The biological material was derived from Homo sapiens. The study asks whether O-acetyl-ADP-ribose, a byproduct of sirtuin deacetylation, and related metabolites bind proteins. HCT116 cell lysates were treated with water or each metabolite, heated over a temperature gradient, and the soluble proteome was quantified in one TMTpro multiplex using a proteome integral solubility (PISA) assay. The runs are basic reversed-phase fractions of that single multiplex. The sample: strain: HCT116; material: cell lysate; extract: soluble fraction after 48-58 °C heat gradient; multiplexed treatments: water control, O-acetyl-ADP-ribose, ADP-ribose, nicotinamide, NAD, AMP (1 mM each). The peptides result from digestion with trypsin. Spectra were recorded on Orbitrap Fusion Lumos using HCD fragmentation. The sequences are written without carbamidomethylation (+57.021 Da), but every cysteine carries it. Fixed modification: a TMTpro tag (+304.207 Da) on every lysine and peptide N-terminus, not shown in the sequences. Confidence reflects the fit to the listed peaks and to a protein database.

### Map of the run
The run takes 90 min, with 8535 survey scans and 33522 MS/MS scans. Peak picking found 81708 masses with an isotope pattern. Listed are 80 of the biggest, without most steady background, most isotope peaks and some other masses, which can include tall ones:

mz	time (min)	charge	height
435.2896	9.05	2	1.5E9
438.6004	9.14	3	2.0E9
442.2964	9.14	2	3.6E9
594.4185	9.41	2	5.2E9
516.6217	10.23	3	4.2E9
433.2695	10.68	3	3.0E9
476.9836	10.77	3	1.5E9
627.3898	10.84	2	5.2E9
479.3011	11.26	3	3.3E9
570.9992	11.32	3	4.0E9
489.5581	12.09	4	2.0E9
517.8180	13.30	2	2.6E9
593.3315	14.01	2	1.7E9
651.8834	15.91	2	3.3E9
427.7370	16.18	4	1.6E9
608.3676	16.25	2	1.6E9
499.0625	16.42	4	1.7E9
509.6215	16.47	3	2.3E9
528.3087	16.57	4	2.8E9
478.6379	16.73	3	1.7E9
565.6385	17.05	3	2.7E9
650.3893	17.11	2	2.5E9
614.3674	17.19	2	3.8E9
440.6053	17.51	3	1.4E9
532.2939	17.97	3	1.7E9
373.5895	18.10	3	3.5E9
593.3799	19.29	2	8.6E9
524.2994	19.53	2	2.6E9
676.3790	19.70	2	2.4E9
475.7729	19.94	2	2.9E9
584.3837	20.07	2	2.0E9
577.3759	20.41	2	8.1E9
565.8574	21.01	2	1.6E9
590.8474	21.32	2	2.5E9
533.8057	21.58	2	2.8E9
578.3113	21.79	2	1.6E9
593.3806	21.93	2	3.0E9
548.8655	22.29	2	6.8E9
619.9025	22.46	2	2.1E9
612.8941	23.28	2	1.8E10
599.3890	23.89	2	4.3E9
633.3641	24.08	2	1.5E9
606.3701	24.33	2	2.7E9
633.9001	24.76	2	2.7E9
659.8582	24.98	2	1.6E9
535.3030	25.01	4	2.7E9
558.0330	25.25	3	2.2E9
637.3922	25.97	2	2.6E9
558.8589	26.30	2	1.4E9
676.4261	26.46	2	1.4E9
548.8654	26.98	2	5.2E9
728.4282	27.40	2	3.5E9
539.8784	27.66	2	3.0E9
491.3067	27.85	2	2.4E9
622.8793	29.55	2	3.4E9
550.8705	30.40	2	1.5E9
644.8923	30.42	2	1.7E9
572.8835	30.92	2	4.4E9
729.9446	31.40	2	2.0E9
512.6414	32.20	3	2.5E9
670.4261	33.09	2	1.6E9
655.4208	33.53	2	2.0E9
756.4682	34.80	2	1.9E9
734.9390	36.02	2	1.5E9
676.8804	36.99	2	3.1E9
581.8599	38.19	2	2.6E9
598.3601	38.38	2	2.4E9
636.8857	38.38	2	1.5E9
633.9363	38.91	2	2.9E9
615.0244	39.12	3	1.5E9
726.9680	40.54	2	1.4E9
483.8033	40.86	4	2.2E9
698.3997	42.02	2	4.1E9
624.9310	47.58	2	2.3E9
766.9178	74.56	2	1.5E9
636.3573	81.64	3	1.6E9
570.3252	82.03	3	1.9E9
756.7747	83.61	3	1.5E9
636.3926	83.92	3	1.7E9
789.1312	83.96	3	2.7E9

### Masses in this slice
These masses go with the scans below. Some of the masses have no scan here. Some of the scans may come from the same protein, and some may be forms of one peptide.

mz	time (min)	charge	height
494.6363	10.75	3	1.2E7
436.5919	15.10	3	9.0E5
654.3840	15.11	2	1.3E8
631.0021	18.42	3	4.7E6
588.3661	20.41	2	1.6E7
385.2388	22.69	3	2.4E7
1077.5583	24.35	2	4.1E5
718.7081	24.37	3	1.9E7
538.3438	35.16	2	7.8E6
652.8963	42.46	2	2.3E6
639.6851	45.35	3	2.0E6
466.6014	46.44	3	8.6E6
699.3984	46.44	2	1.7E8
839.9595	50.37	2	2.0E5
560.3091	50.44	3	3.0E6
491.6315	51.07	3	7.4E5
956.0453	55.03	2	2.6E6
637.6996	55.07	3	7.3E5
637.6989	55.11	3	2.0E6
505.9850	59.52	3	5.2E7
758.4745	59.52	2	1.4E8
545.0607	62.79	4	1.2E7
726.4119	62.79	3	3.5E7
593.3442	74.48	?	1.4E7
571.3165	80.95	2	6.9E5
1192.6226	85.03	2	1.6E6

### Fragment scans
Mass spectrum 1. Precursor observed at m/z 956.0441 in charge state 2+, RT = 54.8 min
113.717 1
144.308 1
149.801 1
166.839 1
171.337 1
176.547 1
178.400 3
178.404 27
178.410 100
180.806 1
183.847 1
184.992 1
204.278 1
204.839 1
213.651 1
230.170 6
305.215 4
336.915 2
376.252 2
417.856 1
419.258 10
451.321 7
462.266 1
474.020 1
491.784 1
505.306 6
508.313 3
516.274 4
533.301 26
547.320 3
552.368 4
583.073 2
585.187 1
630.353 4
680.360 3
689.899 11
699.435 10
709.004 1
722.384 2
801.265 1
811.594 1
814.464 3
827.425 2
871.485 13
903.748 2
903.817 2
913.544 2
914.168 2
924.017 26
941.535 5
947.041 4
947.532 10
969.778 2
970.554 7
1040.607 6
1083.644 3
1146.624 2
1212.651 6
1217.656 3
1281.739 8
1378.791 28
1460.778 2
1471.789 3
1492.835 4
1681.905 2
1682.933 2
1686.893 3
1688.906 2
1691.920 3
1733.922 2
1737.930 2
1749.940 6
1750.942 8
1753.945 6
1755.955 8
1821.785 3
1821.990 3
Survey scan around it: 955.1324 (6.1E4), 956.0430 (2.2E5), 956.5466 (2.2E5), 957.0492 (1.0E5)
What each peak is: y1 +K = 451.321, y2 +T = 552.368, y3 +F = 699.435, y4 +D = 814.464, y5 +G = 871.485, y6 +V = 970.554, y7 +L = 1083.644, y9 +PT = 1281.739, y10 +P = 1378.791, y10^2 = 689.899, y11 +N = 1492.835, b1 +N = 419.258, b2 +N = 533.301, b3 +P = 630.353, b6 +PTL = 941.535, b7 +V = 1040.607, b9 +GD = 1212.651, b11 +FT = 1460.778, b2-17 = 516.274, a2 = 505.306, a6 = 913.544, prec-18^2 = 947.041, prec-17^2 = 947.532, internal PPTLV = 508.313, cleaved tag = 305.215
What it could be:
1) NNPPTLVGDFTK	99%
Protein: Serine/threonine-protein kinase 26 (STK26, Q9P289)

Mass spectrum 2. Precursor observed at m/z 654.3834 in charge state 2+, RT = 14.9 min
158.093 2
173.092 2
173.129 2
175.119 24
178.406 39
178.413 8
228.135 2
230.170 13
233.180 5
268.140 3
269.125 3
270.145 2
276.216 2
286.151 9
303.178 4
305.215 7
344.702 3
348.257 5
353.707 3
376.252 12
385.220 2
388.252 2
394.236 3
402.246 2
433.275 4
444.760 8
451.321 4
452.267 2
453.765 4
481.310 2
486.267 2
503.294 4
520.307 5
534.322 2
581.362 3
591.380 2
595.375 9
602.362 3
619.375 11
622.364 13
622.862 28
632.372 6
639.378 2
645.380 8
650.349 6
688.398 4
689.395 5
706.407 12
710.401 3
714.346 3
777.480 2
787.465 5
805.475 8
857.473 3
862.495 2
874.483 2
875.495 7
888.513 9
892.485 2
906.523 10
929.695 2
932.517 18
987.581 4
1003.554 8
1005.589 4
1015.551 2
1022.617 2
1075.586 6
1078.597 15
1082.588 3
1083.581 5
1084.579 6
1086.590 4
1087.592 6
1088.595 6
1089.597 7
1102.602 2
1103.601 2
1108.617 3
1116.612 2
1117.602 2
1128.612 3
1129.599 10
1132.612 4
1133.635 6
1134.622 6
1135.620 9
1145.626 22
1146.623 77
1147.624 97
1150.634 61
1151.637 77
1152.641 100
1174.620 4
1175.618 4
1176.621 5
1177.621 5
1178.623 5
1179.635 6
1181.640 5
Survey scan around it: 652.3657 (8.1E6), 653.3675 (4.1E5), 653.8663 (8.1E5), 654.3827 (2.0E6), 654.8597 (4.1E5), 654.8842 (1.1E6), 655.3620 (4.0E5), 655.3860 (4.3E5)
What each peak is: y1 +R = 175.119, y2 +Q = 303.178, y3 +V = 402.246, y4 +T = 503.294, y5 +V = 602.362, y6 +S = 689.395, y8 +SV = 875.495, y9 +G = 932.517, b1 +A = 376.252, b2 +G = 433.275, b3 +S = 520.307, b4 +V = 619.375, b5 +S = 706.407, b6 +V = 805.475, b7 +T = 906.523, b8 +V = 1005.589, y1-17 = 158.093, y2-17 = 286.151, y3-17 = 385.220, y4-17 = 486.267, b5-18 = 688.398, b6-18 = 787.465, b7-18 = 888.513, b8-18 = 987.581, a1 = 348.257, a4 = 591.380, a6 = 777.480, prec-18^2 = 645.380, cleaved tag = 305.215
What it could be:
1) AGSVSVTVQR	99%
Protein: Extracellular matrix organizing protein FRAS1 (FRAS1, Q86XX4)

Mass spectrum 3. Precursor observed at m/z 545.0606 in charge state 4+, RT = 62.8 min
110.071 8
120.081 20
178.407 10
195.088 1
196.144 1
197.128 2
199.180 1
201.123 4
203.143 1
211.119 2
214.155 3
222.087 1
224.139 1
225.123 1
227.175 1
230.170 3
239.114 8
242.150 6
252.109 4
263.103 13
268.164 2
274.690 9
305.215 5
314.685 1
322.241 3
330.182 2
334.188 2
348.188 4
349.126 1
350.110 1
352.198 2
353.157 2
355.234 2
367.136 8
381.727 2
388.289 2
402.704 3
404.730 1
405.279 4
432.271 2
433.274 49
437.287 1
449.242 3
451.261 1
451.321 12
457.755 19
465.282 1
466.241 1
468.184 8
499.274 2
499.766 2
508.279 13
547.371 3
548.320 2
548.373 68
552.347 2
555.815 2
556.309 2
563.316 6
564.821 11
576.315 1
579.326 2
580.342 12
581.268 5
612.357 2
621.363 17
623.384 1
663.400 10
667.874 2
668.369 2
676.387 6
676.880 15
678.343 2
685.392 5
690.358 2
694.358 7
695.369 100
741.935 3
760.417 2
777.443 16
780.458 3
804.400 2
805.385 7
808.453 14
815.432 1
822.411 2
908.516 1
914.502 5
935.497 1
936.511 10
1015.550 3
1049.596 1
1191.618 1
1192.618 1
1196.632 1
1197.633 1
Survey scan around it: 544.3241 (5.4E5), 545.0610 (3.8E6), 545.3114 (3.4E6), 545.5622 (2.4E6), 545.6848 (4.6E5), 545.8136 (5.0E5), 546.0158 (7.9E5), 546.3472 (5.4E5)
What each peak is: y1 +K = 451.321, y2 +P = 548.373, y2^2 = 274.690, y3 +D = 663.400, y4 +N = 777.443, y5 +H = 914.502, y5^2 = 457.755, y6 +T = 1015.550, y6^2 = 508.279, y7^2 +L = 564.821, y8^2 +L = 621.363, y9^2 +Q = 685.392, y10^2 +I = 741.935, b1 +Q = 433.274, b2 +F = 580.342, b3 +D = 695.369, b4 +I = 808.453, b5 +Q = 936.511, b6 +L = 1049.596, b11^2 = 815.432, y4-17 = 760.417, y5-17^2 = 449.242, y6-18^2 = 499.274, y6-17^2 = 499.766, y7-18^2 = 555.815, y7-17^2 = 556.309, y8-18^2 = 612.357, y9-18^2 = 676.387, y9-17^2 = 676.880, b2-17 = 563.316, b3-17 = 678.343, a1 = 405.279, a2 = 552.347, a4 = 780.458, a5 = 908.516, internal LL-28 = 199.180, internal TH-28 = 211.119, internal IQ-28 = 214.155, internal LL = 227.175, internal TH = 239.114, internal IQ = 242.150, internal HN = 252.109, internal FD = 263.103, internal LTH-18 = 334.188, internal LTH = 352.198, internal THN = 353.157, internal IQL = 355.234, internal HND = 367.136, internal LLTH = 465.282, internal LTHN = 466.241, internal THND = 468.184, imm(H) = 110.071, imm(F) = 120.081, cleaved tag = 305.215
What it could be:
1) QFDIQLLTHNDPK	99%
Protein: Glutamate--cysteine ligase regulatory subunit (GCLM, P48507)

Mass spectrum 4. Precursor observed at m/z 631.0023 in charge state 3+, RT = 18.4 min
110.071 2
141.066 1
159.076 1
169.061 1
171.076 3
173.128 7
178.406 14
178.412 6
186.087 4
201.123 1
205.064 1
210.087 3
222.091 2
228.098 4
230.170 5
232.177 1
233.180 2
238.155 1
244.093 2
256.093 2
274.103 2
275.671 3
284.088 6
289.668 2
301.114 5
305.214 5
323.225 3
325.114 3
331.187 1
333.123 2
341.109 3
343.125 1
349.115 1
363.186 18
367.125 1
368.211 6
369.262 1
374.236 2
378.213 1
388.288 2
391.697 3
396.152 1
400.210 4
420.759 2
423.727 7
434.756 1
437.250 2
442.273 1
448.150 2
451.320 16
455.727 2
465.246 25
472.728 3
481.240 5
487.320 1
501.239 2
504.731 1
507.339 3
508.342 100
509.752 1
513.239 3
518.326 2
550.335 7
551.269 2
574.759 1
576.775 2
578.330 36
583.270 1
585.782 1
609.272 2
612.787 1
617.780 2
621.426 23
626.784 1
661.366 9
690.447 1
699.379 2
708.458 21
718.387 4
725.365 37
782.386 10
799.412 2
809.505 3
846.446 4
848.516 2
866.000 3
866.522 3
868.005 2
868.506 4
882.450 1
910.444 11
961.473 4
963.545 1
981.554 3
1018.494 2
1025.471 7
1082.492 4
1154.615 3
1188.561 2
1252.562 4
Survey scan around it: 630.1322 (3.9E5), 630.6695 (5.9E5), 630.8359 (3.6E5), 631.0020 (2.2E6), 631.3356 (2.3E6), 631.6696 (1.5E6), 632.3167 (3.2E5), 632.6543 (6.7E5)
What each peak is: y1 +K = 451.320, y2 +G = 508.342, y3 +L = 621.426, y4 +S = 708.458, y5 +T = 809.505, y6 +G = 866.522, y7 +D = 981.554, b1 +C = 465.246, b2 +I = 578.330, b3 +M(ox) = 725.365, b4 +G = 782.386, b5 +Q = 910.444, b6 +D = 1025.471, b7 +G = 1082.492, y4-18 = 690.447, y6-18 = 848.516, y7-18 = 963.545, b3-64 = 661.366, b4-64 = 718.387, b5-64 = 846.446, b6-64 = 961.473, b7-64 = 1018.494, b9-18 = 1252.562, a1 = 437.250, a2 = 550.335, a5 = 882.450, internal GT-18 = 141.066, internal GT = 159.076, internal SL-28 = 173.128, internal GQ = 186.087, internal SL = 201.123, internal M(ox)G = 205.064, internal QD = 244.093, internal DGT-18 = 256.093, internal DGT = 274.103, internal GQD = 301.114, internal M(ox)GQ = 333.123, internal M(ox)GQD = 448.150, cleaved tag = 305.214
What it could be:
1) CIM(ox)GQDGTSLGK	99%
Protein: Serine palmitoyltransferase 2 (SPTLC2, O15270)

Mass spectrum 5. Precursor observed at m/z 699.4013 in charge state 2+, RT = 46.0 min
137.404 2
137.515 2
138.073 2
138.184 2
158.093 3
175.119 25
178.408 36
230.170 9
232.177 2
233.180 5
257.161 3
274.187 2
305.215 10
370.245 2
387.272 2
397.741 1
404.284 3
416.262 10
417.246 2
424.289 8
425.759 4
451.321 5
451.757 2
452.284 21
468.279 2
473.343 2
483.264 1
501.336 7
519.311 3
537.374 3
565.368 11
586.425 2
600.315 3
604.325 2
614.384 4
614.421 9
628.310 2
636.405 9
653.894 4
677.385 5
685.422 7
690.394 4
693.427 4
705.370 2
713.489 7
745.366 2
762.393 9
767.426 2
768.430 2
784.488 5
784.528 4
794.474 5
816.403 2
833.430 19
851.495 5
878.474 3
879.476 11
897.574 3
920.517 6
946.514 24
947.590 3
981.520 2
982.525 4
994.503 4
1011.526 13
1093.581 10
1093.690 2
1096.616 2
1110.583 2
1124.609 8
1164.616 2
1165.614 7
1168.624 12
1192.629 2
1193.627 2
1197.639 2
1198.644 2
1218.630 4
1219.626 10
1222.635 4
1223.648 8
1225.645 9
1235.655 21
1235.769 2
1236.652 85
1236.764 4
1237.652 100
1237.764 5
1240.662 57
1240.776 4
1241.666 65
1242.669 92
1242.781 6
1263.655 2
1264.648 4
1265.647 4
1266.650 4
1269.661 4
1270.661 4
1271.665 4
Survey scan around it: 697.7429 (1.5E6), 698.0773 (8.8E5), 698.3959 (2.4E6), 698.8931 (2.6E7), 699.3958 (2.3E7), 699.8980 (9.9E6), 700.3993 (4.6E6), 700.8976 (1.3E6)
What each peak is: y1 +R = 175.119, y2 +V = 274.187, y3 +L = 387.272, y5 +GC = 604.325, y6 +T = 705.370, y7 +G = 762.393, y8 +A = 833.430, y9 +I = 946.514, b1 +F = 452.284, b2 +I = 565.368, b3 +A = 636.405, b4 +G = 693.427, b5 +T = 794.474, b6 +G = 851.495, b7 +C = 1011.526, b8 +L = 1124.609, y1-17 = 158.093, y2-17 = 257.161, y3-17 = 370.245, y7-17 = 745.366, y8-17 = 816.403, a1 = 424.289, a2 = 537.374, a8 = 1096.616, prec-18^2 = 690.394, cleaved tag = 305.215
What it could be:
1) FIAGTGCLVR	99%
Protein: Glycerol-3-phosphate phosphatase (PGP, A6NDG6)

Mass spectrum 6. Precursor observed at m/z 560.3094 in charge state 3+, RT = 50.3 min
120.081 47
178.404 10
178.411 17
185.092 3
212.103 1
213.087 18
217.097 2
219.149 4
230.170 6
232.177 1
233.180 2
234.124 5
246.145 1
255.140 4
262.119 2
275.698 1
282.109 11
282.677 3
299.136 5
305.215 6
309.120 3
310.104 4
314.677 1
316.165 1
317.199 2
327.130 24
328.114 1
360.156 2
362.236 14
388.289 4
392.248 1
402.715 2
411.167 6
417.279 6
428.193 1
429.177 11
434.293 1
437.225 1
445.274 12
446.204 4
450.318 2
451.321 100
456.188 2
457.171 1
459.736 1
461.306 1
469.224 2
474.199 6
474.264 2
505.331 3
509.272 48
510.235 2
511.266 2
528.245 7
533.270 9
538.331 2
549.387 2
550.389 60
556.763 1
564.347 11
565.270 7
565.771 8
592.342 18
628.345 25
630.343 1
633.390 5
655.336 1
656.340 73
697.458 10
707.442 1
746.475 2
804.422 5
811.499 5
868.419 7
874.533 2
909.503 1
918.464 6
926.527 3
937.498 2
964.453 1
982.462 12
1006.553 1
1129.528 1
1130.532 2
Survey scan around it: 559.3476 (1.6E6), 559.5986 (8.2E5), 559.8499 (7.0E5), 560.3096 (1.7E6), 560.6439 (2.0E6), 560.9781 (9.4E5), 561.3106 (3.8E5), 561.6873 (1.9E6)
What each peak is: y1 +K = 451.321, y2 +V = 550.389, y2^2 = 275.698, y3 +F = 697.458, y4 +N = 811.499, y5 +D = 926.527, b1 +G = 362.236, b2 +M(ox) = 509.272, b3 +F = 656.340, b5 +PD = 868.419, b6 +N = 982.462, b7 +F = 1129.528, y1-17 = 434.293, y5-17 = 909.503, y6-17 = 1006.553, b2-64 = 445.274, b3-64 = 592.342, b5-64 = 804.422, b6-64 = 918.464, b6-18 = 964.453, a3 = 628.345, internal PD-28 = 185.092, internal PD = 213.087, internal NF-28 = 234.124, internal NF = 262.119, internal PDN = 327.130, internal FPD = 360.156, internal FPDN = 474.199, imm(F) = 120.081, cleaved tag = 305.215, b7 M+1 = 1130.532
What it could be:
1) GM(ox)FPDNFVK	99%
Protein: CD2-associated protein (CD2AP, Q9Y5K6)

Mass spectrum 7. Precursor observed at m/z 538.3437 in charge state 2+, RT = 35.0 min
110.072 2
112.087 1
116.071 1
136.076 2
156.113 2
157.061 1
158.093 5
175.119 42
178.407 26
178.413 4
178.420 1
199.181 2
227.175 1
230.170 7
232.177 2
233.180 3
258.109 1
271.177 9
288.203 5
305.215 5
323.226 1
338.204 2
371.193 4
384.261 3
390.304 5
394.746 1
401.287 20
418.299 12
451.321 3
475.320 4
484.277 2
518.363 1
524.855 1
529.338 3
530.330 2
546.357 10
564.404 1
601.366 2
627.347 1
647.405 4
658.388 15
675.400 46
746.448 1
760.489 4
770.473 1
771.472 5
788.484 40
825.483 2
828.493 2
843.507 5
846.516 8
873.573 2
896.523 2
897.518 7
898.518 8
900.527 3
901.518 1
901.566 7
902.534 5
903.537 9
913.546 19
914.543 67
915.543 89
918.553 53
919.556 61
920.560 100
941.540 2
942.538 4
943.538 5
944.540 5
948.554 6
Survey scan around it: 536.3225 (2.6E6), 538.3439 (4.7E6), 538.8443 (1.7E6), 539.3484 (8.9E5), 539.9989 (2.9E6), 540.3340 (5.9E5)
What each peak is: y1 +R = 175.119, y2 +I = 288.203, y3 +L = 401.287, y4 +E = 530.330, y5 +A = 601.366, y6 +G = 658.388, b1 +L = 418.299, b2 +G = 475.320, b3 +A = 546.357, b4 +E = 675.400, b5 +L = 788.484, b6 +I = 901.566, y1-17 = 158.093, y2-17 = 271.177, y3-17 = 384.261, b5-18 = 770.473, a1 = 390.304, a3 = 518.363, a4 = 647.405, a5 = 760.489, a6 = 873.573, prec-18^2 = 529.338, internal GAE = 258.109, internal GAEL = 371.193, imm(R-17) = 112.087, cleaved tag = 305.215
What it could be:
1) LGAELIR	70%
2) IGAELLR	15%
3) IGAELIR	15%
Protein: Epidermal growth factor receptor kinase substrate 8-like protein 1 (EPS8L1, Q8TE68) (or a close relative)

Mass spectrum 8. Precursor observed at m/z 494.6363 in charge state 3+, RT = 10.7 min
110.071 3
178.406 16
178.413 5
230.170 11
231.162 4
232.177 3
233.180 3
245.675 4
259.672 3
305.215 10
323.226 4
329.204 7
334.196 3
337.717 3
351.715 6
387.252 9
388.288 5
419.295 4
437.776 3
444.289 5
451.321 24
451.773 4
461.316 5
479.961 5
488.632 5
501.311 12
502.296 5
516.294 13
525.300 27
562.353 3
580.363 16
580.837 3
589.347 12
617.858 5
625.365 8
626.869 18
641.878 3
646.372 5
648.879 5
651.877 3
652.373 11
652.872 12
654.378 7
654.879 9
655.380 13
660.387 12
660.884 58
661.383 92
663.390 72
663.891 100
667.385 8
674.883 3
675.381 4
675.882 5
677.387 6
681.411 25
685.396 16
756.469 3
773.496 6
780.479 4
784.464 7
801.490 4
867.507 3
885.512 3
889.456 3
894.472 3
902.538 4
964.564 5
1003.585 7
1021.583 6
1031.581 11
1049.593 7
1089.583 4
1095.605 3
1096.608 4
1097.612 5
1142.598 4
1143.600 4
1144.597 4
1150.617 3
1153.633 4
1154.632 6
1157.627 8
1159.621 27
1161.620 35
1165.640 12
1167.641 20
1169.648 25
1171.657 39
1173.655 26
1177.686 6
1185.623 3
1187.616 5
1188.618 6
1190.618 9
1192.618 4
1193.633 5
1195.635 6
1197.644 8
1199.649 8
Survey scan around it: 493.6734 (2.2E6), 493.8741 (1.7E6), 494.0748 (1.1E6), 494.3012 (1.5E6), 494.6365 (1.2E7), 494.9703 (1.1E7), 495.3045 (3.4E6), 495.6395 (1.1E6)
What each peak is: y1 +K = 451.321, y2 +E = 580.363, y3 +T = 681.411, y4 +V = 780.479, y5 +S = 867.507, y6 +P = 964.564, y7 +G = 1021.583, b1 +R = 461.316, b1^2 = 231.162, b2^2 +G = 259.672, b4^2 +PS = 351.715, b5 +V = 801.490, b6 +T = 902.538, b6^2 = 451.773, b7 +E = 1031.581, b7^2 = 516.294, y2-18 = 562.353, y7-18^2 = 502.296, b2-17 = 501.311, b4-17 = 685.396, b5-17 = 784.464, b6-17 = 885.512, a5 = 773.496, a7 = 1003.585, prec-18^3 = 488.632, cleaved tag = 305.215
What it could be:
1) RGPSVTEK	99%
Protein: E3 ubiquitin-protein ligase UBR1 (UBR1, Q8IWV7)

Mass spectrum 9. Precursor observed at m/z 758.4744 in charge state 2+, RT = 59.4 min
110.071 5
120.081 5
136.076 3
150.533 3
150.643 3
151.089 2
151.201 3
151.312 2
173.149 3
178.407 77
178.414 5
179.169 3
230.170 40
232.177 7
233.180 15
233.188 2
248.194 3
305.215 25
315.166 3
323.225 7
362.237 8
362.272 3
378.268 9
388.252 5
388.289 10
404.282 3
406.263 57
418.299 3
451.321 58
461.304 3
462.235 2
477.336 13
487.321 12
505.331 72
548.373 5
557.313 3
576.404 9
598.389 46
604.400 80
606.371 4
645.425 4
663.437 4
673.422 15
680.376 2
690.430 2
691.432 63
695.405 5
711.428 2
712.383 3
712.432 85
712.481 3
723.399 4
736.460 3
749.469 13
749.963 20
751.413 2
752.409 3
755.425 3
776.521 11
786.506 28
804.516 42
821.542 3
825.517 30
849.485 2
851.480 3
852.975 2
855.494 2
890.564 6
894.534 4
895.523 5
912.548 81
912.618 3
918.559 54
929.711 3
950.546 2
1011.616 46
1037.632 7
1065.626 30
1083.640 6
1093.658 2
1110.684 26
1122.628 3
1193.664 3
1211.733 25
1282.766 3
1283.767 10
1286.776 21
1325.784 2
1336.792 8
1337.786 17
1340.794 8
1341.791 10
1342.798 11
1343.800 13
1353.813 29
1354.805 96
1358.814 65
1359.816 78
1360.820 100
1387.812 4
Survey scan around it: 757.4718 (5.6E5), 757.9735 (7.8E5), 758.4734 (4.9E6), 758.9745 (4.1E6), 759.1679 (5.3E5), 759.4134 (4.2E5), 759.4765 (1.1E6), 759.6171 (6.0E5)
What each peak is: y1 +K = 451.321, y2 +F = 598.389, y3 +N = 712.432, y4 +I = 825.517, y5 +S = 912.548, y6 +V = 1011.616, y7 +V = 1110.684, b1 +T = 406.263, b2 +V = 505.331, b3 +V = 604.400, b4 +S = 691.432, b5 +I = 804.516, b6 +N = 918.559, b7 +F = 1065.626, y3-17 = 695.405, y5-18 = 894.534, y5-17 = 895.523, y7-17 = 1093.658, b2-18 = 487.321, b4-18 = 673.422, b5-18 = 786.506, a1 = 378.268, a2 = 477.336, a3 = 576.404, a4 = 663.437, a5 = 776.521, a6 = 890.564, a7 = 1037.632, prec-18^2 = 749.469, prec-17^2 = 749.963, internal SIN = 315.166, internal SINF = 462.235, imm(F) = 120.081, cleaved tag = 305.215
What it could be:
1) TVVSINFK	99%
Protein: 5'-3' exoribonuclease 2 (XRN2, Q9H0D6)

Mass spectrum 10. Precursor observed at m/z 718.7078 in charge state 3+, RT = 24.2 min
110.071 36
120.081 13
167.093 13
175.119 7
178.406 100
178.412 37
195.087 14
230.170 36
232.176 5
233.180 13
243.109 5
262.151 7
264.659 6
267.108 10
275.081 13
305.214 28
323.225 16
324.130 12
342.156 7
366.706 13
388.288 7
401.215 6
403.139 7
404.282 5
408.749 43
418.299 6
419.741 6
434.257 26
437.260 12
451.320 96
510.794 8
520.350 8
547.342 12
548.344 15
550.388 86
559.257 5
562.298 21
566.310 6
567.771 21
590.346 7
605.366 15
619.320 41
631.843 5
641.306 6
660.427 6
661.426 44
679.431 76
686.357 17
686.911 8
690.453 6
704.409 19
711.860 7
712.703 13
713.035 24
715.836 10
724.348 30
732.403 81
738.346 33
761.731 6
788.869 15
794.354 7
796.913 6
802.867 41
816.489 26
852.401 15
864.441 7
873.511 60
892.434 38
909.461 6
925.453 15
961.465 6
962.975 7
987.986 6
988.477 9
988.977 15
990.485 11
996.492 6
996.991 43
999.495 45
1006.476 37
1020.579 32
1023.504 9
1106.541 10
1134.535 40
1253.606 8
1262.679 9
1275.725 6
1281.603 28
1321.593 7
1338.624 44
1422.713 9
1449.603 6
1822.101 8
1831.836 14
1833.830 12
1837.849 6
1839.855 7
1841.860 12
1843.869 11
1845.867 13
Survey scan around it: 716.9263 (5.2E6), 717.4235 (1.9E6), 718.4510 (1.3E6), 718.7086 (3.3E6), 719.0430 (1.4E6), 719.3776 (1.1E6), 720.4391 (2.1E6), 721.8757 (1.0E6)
What each peak is: y1 +K = 451.320, y2 +V = 550.388, y3 +E = 679.431, y4 +H = 816.489, y4^2 = 408.749, y5 +G = 873.511, y5^2 = 437.260, y6 +F = 1020.579, y6^2 = 510.794, y8 +NQ = 1262.679, y8^2 = 631.843, y9 +C = 1422.713, y9^2 = 711.860, y11^2 +GL = 796.913, b2 +PC = 562.298, b3 +G = 619.320, b4 +L = 732.403, b5 +C = 892.434, b6 +N = 1006.476, b7 +Q = 1134.535, b8 +F = 1281.603, b9 +G = 1338.624, b10^2 +H = 738.346, b11^2 +E = 802.867, b12^2 +V = 852.401, y3-18 = 661.426, y7-17^2 = 566.310, b9-17 = 1321.593, b11-17^2 = 794.354, a4 = 704.409, a5 = 864.441, a7 = 1106.541, a8 = 1253.606, prec-18^3 = 712.703, prec-17^3 = 713.035, internal GH-28 = 167.093, internal GH = 195.087, internal NQ = 243.109, internal HE = 267.108, internal CN = 275.081, internal GHE = 324.130, internal FGH = 342.156, internal CNQ = 403.139, imm(H) = 110.071, imm(F) = 120.081, cleaved tag = 305.214
What it could be:
1) PCGLCNQFGHEVK	99%
Protein: 5'-3' exoribonuclease 2 (XRN2, Q9H0D6)

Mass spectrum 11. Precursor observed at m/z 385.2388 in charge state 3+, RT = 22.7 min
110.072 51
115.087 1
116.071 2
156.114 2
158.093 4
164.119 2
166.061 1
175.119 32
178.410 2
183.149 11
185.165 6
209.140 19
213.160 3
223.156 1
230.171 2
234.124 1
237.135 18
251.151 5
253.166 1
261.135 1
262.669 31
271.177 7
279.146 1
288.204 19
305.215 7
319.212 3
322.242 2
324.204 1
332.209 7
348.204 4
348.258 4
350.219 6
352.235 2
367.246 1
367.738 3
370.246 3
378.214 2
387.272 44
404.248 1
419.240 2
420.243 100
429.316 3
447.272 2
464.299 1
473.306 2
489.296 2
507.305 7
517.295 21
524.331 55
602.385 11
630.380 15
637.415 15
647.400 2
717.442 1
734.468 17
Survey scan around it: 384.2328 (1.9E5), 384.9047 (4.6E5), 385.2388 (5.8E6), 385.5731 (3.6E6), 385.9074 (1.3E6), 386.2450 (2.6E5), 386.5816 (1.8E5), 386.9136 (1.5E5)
What each peak is: y1 +R = 175.119, y2 +L = 288.204, y3 +V = 387.272, y4 +H = 524.331, y4^2 = 262.669, y5 +L = 637.415, y5^2 = 319.212, y6 +P = 734.468, y6^2 = 367.738, b1 +D = 420.243, b2 +P = 517.295, b3 +L = 630.380, y1-17 = 158.093, y2-17 = 271.177, y3-17 = 370.246, y4-17 = 507.305, y6-17 = 717.442, a2 = 489.296, a3 = 602.385, internal VL-28 = 185.165, internal HV-28 = 209.140, internal VL = 213.160, internal LH-28 = 223.156, internal HV = 237.135, internal LH = 251.151, internal PLH = 348.204, internal LHV = 350.219, internal PLHV = 447.272, imm(H) = 110.072, cleaved tag = 305.215
What it could be:
1) DPLHVLR	99%
Protein: Extracellular matrix organizing protein FRAS1 (FRAS1, Q86XX4)

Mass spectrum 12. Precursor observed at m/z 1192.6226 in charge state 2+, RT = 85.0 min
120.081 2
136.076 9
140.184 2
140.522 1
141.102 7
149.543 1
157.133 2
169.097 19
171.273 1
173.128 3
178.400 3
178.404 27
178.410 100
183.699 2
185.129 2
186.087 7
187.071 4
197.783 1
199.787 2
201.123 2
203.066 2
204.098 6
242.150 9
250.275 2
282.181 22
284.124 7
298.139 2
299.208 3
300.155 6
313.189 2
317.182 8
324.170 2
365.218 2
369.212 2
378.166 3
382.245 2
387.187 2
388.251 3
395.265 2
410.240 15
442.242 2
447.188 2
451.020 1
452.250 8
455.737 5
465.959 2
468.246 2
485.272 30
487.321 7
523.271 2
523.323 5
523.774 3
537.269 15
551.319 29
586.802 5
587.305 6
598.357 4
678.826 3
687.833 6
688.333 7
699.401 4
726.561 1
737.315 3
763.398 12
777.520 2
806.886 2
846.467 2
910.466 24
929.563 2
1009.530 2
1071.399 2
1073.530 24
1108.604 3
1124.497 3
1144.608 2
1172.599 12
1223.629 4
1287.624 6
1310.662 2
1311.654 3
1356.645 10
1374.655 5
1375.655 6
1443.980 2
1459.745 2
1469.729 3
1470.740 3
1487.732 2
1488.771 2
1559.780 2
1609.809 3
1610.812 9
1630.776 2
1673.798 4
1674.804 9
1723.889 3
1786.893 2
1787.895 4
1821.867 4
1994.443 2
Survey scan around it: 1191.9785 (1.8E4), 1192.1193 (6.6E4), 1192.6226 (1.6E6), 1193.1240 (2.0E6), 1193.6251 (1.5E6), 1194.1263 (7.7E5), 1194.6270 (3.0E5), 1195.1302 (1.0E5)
What each peak is: y2 +QG = 204.098, y3 +L = 317.182, y5 +PA = 485.272, y6 +L = 598.357, b1 +M(ox) = 452.250, b2 +V = 551.319, b4 +PD = 763.398, b5 +F = 910.466, b6 +Y = 1073.530, b7 +V = 1172.599, b8 +D = 1287.624, b9 +S = 1374.655, b10 +I = 1487.732, b12 +AD = 1673.798, b13 +L = 1786.893, y2-18 = 186.087, y2-17 = 187.071, y3-17 = 300.155, y5-17 = 468.246, b2-64 = 487.321, b4-64 = 699.401, b5-64 = 846.467, b6-64 = 1009.530, b7-64 = 1108.604, b8-64 = 1223.629, b9-64 = 1310.662, b9-18 = 1356.645, b10-18 = 1469.729, b12-64 = 1609.809, a2 = 523.323, a7 = 1144.608, a10 = 1459.745, internal LPA = 282.181, internal ALQ = 313.189, internal YVD = 378.166, internal DSIA = 387.187, internal LLPA = 395.265, internal PALQ = 410.240, internal PDFYVD = 737.315, imm(F) = 120.081, imm(Y) = 136.076, b9-64 M+1 = 1311.654, b9 M+1 = 1375.655, b10-18 M+1 = 1470.740
What it could be:
1) M(ox)VPDFYVDSIADLLPALQG	99%
Protein: Glycerol-3-phosphate phosphatase (PGP, A6NDG6)

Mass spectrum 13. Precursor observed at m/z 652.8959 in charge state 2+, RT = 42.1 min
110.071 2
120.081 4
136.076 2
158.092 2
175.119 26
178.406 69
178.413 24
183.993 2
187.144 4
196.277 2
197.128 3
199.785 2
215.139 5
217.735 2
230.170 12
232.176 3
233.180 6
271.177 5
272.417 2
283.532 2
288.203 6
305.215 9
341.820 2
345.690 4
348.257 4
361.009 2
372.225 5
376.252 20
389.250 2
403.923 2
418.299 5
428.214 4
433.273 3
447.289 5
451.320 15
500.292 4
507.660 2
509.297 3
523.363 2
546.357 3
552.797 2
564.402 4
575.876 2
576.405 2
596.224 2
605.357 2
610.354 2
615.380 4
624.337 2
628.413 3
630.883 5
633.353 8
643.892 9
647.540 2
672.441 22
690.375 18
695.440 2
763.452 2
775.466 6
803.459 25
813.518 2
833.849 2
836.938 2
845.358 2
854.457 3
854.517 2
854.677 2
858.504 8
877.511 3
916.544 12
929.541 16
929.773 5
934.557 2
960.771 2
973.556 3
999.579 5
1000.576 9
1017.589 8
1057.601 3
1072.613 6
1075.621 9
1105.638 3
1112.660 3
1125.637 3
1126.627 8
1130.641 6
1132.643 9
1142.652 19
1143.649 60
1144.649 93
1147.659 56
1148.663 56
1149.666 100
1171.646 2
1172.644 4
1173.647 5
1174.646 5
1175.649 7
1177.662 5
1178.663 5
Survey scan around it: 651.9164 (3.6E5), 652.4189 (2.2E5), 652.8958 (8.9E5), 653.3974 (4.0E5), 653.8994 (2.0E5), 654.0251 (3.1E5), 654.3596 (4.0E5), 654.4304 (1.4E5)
What each peak is: y1 +R = 175.119, y2 +L = 288.203, y3 +T = 389.250, y6 +GLL = 672.441, y8 +GE = 858.504, y9 +A = 929.541, b1 +A = 376.252, b2 +A = 447.289, b4 +GE = 633.353, b5 +G = 690.375, b6 +L = 803.459, b7 +L = 916.544, b8 +T = 1017.589, y1-17 = 158.092, y2-17 = 271.177, y3-17 = 372.225, b8-18 = 999.579, b9-18 = 1112.660, a1 = 348.257, a4 = 605.357, a6 = 775.466, prec-18^2 = 643.892, cleaved tag = 305.215
What it could be:
1) AAGEGLLTLR	99%
Protein: Epidermal growth factor receptor kinase substrate 8-like protein 1 (EPS8L1, Q8TE68)

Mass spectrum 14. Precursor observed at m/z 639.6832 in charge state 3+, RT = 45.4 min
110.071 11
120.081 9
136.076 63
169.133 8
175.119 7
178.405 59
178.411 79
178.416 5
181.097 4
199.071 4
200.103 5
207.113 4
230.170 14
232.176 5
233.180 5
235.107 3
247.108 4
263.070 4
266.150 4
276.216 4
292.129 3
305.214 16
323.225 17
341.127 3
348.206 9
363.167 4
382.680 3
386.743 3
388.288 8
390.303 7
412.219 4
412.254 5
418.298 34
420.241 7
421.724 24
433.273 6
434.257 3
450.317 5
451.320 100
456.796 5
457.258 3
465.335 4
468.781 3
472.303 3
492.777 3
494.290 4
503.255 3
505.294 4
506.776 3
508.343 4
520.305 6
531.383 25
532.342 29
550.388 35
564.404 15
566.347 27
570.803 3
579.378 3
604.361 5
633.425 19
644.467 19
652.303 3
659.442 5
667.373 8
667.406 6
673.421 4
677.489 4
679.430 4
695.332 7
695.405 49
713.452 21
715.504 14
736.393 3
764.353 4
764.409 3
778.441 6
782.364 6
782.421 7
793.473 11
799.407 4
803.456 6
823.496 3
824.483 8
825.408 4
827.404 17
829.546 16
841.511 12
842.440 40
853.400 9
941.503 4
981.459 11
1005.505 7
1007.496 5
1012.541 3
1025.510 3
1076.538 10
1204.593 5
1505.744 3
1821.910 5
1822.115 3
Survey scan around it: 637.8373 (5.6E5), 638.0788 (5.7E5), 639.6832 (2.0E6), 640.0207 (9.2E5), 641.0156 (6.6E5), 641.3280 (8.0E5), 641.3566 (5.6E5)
What each peak is: y1 +K = 451.320, y2 +V = 550.388, y3 +Y = 713.452, y4 +Q = 841.511, b1 +I = 418.298, b2 +N = 532.342, b3 +Y = 695.405, b4 +M(ox) = 842.440, b5 +Y = 1005.505, b6 +A = 1076.538, b7 +Q = 1204.593, y4-18 = 823.496, y4-17 = 824.483, b4-64 = 778.441, b4-17 = 825.408, b5-64 = 941.503, b6-64 = 1012.541, a1 = 390.303, a3 = 667.406, internal YAQ = 363.167, imm(Y) = 136.076, cleaved tag = 305.214
What it could be:
1) INYM(ox)YAQYVK	99%
Protein: cGMP-specific 3',5'-cyclic phosphodiesterase (PDE5A, O76074)

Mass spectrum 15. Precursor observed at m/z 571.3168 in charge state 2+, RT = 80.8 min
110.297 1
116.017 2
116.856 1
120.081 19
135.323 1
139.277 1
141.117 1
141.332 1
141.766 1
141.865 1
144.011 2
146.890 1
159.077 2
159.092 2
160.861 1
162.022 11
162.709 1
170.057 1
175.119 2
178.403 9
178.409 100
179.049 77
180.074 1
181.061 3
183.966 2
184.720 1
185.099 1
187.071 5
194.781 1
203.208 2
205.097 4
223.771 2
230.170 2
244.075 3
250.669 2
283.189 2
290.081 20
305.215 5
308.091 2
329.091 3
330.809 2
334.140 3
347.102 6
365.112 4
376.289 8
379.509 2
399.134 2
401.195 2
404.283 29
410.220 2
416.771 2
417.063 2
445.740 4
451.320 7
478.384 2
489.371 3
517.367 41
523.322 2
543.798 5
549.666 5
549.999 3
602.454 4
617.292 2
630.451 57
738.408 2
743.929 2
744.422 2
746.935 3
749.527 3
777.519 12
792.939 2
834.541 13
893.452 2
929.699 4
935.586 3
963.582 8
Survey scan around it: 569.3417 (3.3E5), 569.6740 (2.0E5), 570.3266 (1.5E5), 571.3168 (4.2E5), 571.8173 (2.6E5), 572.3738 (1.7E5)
What each peak is: y1 +C = 179.049, y2 +E = 308.091, y3 +G = 365.112, b1 +V = 404.283, b2 +L = 517.367, b3 +L = 630.451, b4 +F = 777.519, b5 +G = 834.541, b6 +E = 963.582, y2-18 = 290.081, y3-18 = 347.102, a1 = 376.289, a2 = 489.371, a3 = 602.454, a4 = 749.527, a6 = 935.586, internal GE-28 = 159.077, internal GE = 187.071, internal FG = 205.097, internal FGE = 334.140, imm(F) = 120.081, cleaved tag = 305.215
What it could be:
1) VLLFGEC	99%
Protein: Extracellular matrix organizing protein FRAS1 (FRAS1, Q86XX4)

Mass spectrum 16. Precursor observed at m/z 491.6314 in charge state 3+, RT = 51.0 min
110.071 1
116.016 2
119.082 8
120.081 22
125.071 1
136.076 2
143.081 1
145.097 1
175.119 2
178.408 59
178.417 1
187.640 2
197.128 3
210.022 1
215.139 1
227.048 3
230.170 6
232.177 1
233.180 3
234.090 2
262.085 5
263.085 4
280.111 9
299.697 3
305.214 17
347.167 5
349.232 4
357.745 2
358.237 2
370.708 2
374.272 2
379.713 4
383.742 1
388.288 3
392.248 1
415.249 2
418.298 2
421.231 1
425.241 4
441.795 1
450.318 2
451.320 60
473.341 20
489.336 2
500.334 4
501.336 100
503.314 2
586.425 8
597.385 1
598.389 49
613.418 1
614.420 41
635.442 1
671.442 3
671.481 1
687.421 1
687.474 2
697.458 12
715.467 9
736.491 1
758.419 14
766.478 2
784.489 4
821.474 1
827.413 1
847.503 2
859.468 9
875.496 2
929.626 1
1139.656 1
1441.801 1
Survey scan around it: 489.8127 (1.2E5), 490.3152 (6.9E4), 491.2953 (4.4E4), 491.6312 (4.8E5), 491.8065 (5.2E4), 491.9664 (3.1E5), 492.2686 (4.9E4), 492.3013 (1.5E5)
What each peak is: nothing assigned
What it could be: none found

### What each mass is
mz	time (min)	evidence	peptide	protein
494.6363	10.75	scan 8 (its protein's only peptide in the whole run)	RGPSVTEK	UBR1 (rests on one peptide)
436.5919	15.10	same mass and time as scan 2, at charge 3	AGSVSVTVQR	FRAS1
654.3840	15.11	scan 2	AGSVSVTVQR	FRAS1
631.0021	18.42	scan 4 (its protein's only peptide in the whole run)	CIM(ox)GQDGTSLGK	SPTLC2 (rests on one peptide)
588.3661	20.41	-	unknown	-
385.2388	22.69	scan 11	DPLHVLR	FRAS1
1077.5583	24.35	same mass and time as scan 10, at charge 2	PCGLCNQFGHEVK	XRN2
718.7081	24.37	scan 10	PCGLCNQFGHEVK	XRN2
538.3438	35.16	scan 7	LGAELIR (I or L uncertain)	EPS8L1 (or a close relative)
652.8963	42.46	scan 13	AAGEGLLTLR	EPS8L1
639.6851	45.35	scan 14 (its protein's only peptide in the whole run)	INYM(ox)YAQYVK	PDE5A (rests on one peptide)
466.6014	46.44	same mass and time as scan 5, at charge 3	FIAGTGCLVR	PGP
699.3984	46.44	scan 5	FIAGTGCLVR	PGP
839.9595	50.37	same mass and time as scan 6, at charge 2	GM(ox)FPDNFVK	CD2AP
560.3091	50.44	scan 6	GM(ox)FPDNFVK	CD2AP
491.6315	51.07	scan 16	unknown	-
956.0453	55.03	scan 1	NNPPTLVGDFTK	STK26
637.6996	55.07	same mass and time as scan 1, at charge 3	NNPPTLVGDFTK	STK26
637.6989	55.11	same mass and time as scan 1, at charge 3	NNPPTLVGDFTK	STK26
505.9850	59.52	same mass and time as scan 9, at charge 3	TVVSINFK	XRN2
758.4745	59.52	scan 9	TVVSINFK	XRN2
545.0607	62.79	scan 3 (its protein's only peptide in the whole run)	QFDIQLLTHNDPK	GCLM (rests on one peptide)
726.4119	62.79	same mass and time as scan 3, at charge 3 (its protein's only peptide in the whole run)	QFDIQLLTHNDPK	GCLM (rests on one peptide)
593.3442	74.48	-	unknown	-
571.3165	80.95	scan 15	VLLFGEC	FRAS1
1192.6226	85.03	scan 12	M(ox)VPDFYVDSIADLLPALQG	PGP

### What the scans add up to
- Scans 2, 11 and 15: 3 peptides of Extracellular matrix organizing protein FRAS1 (FRAS1, Q86XX4). These scans cover residues 533-539, 931-937 and 2568-2577 of its 4008 residues.
- Scans 5 and 12: 2 peptides of Glycerol-3-phosphate phosphatase (PGP, A6NDG6). These scans cover residues 211-220 and 303-321 of its 321 residues.
- Scans 7 and 13: 2 peptides of Epidermal growth factor receptor kinase substrate 8-like protein 1 (EPS8L1, Q8TE68). These scans cover residues 142-148 and 298-307 of its 723 residues. 1 of the peptides could also come from a close relative.
- Scans 9 and 10: 2 peptides of 5'-3' exoribonuclease 2 (XRN2, Q9H0D6). These scans cover residues 262-274 and 749-756 of its 950 residues.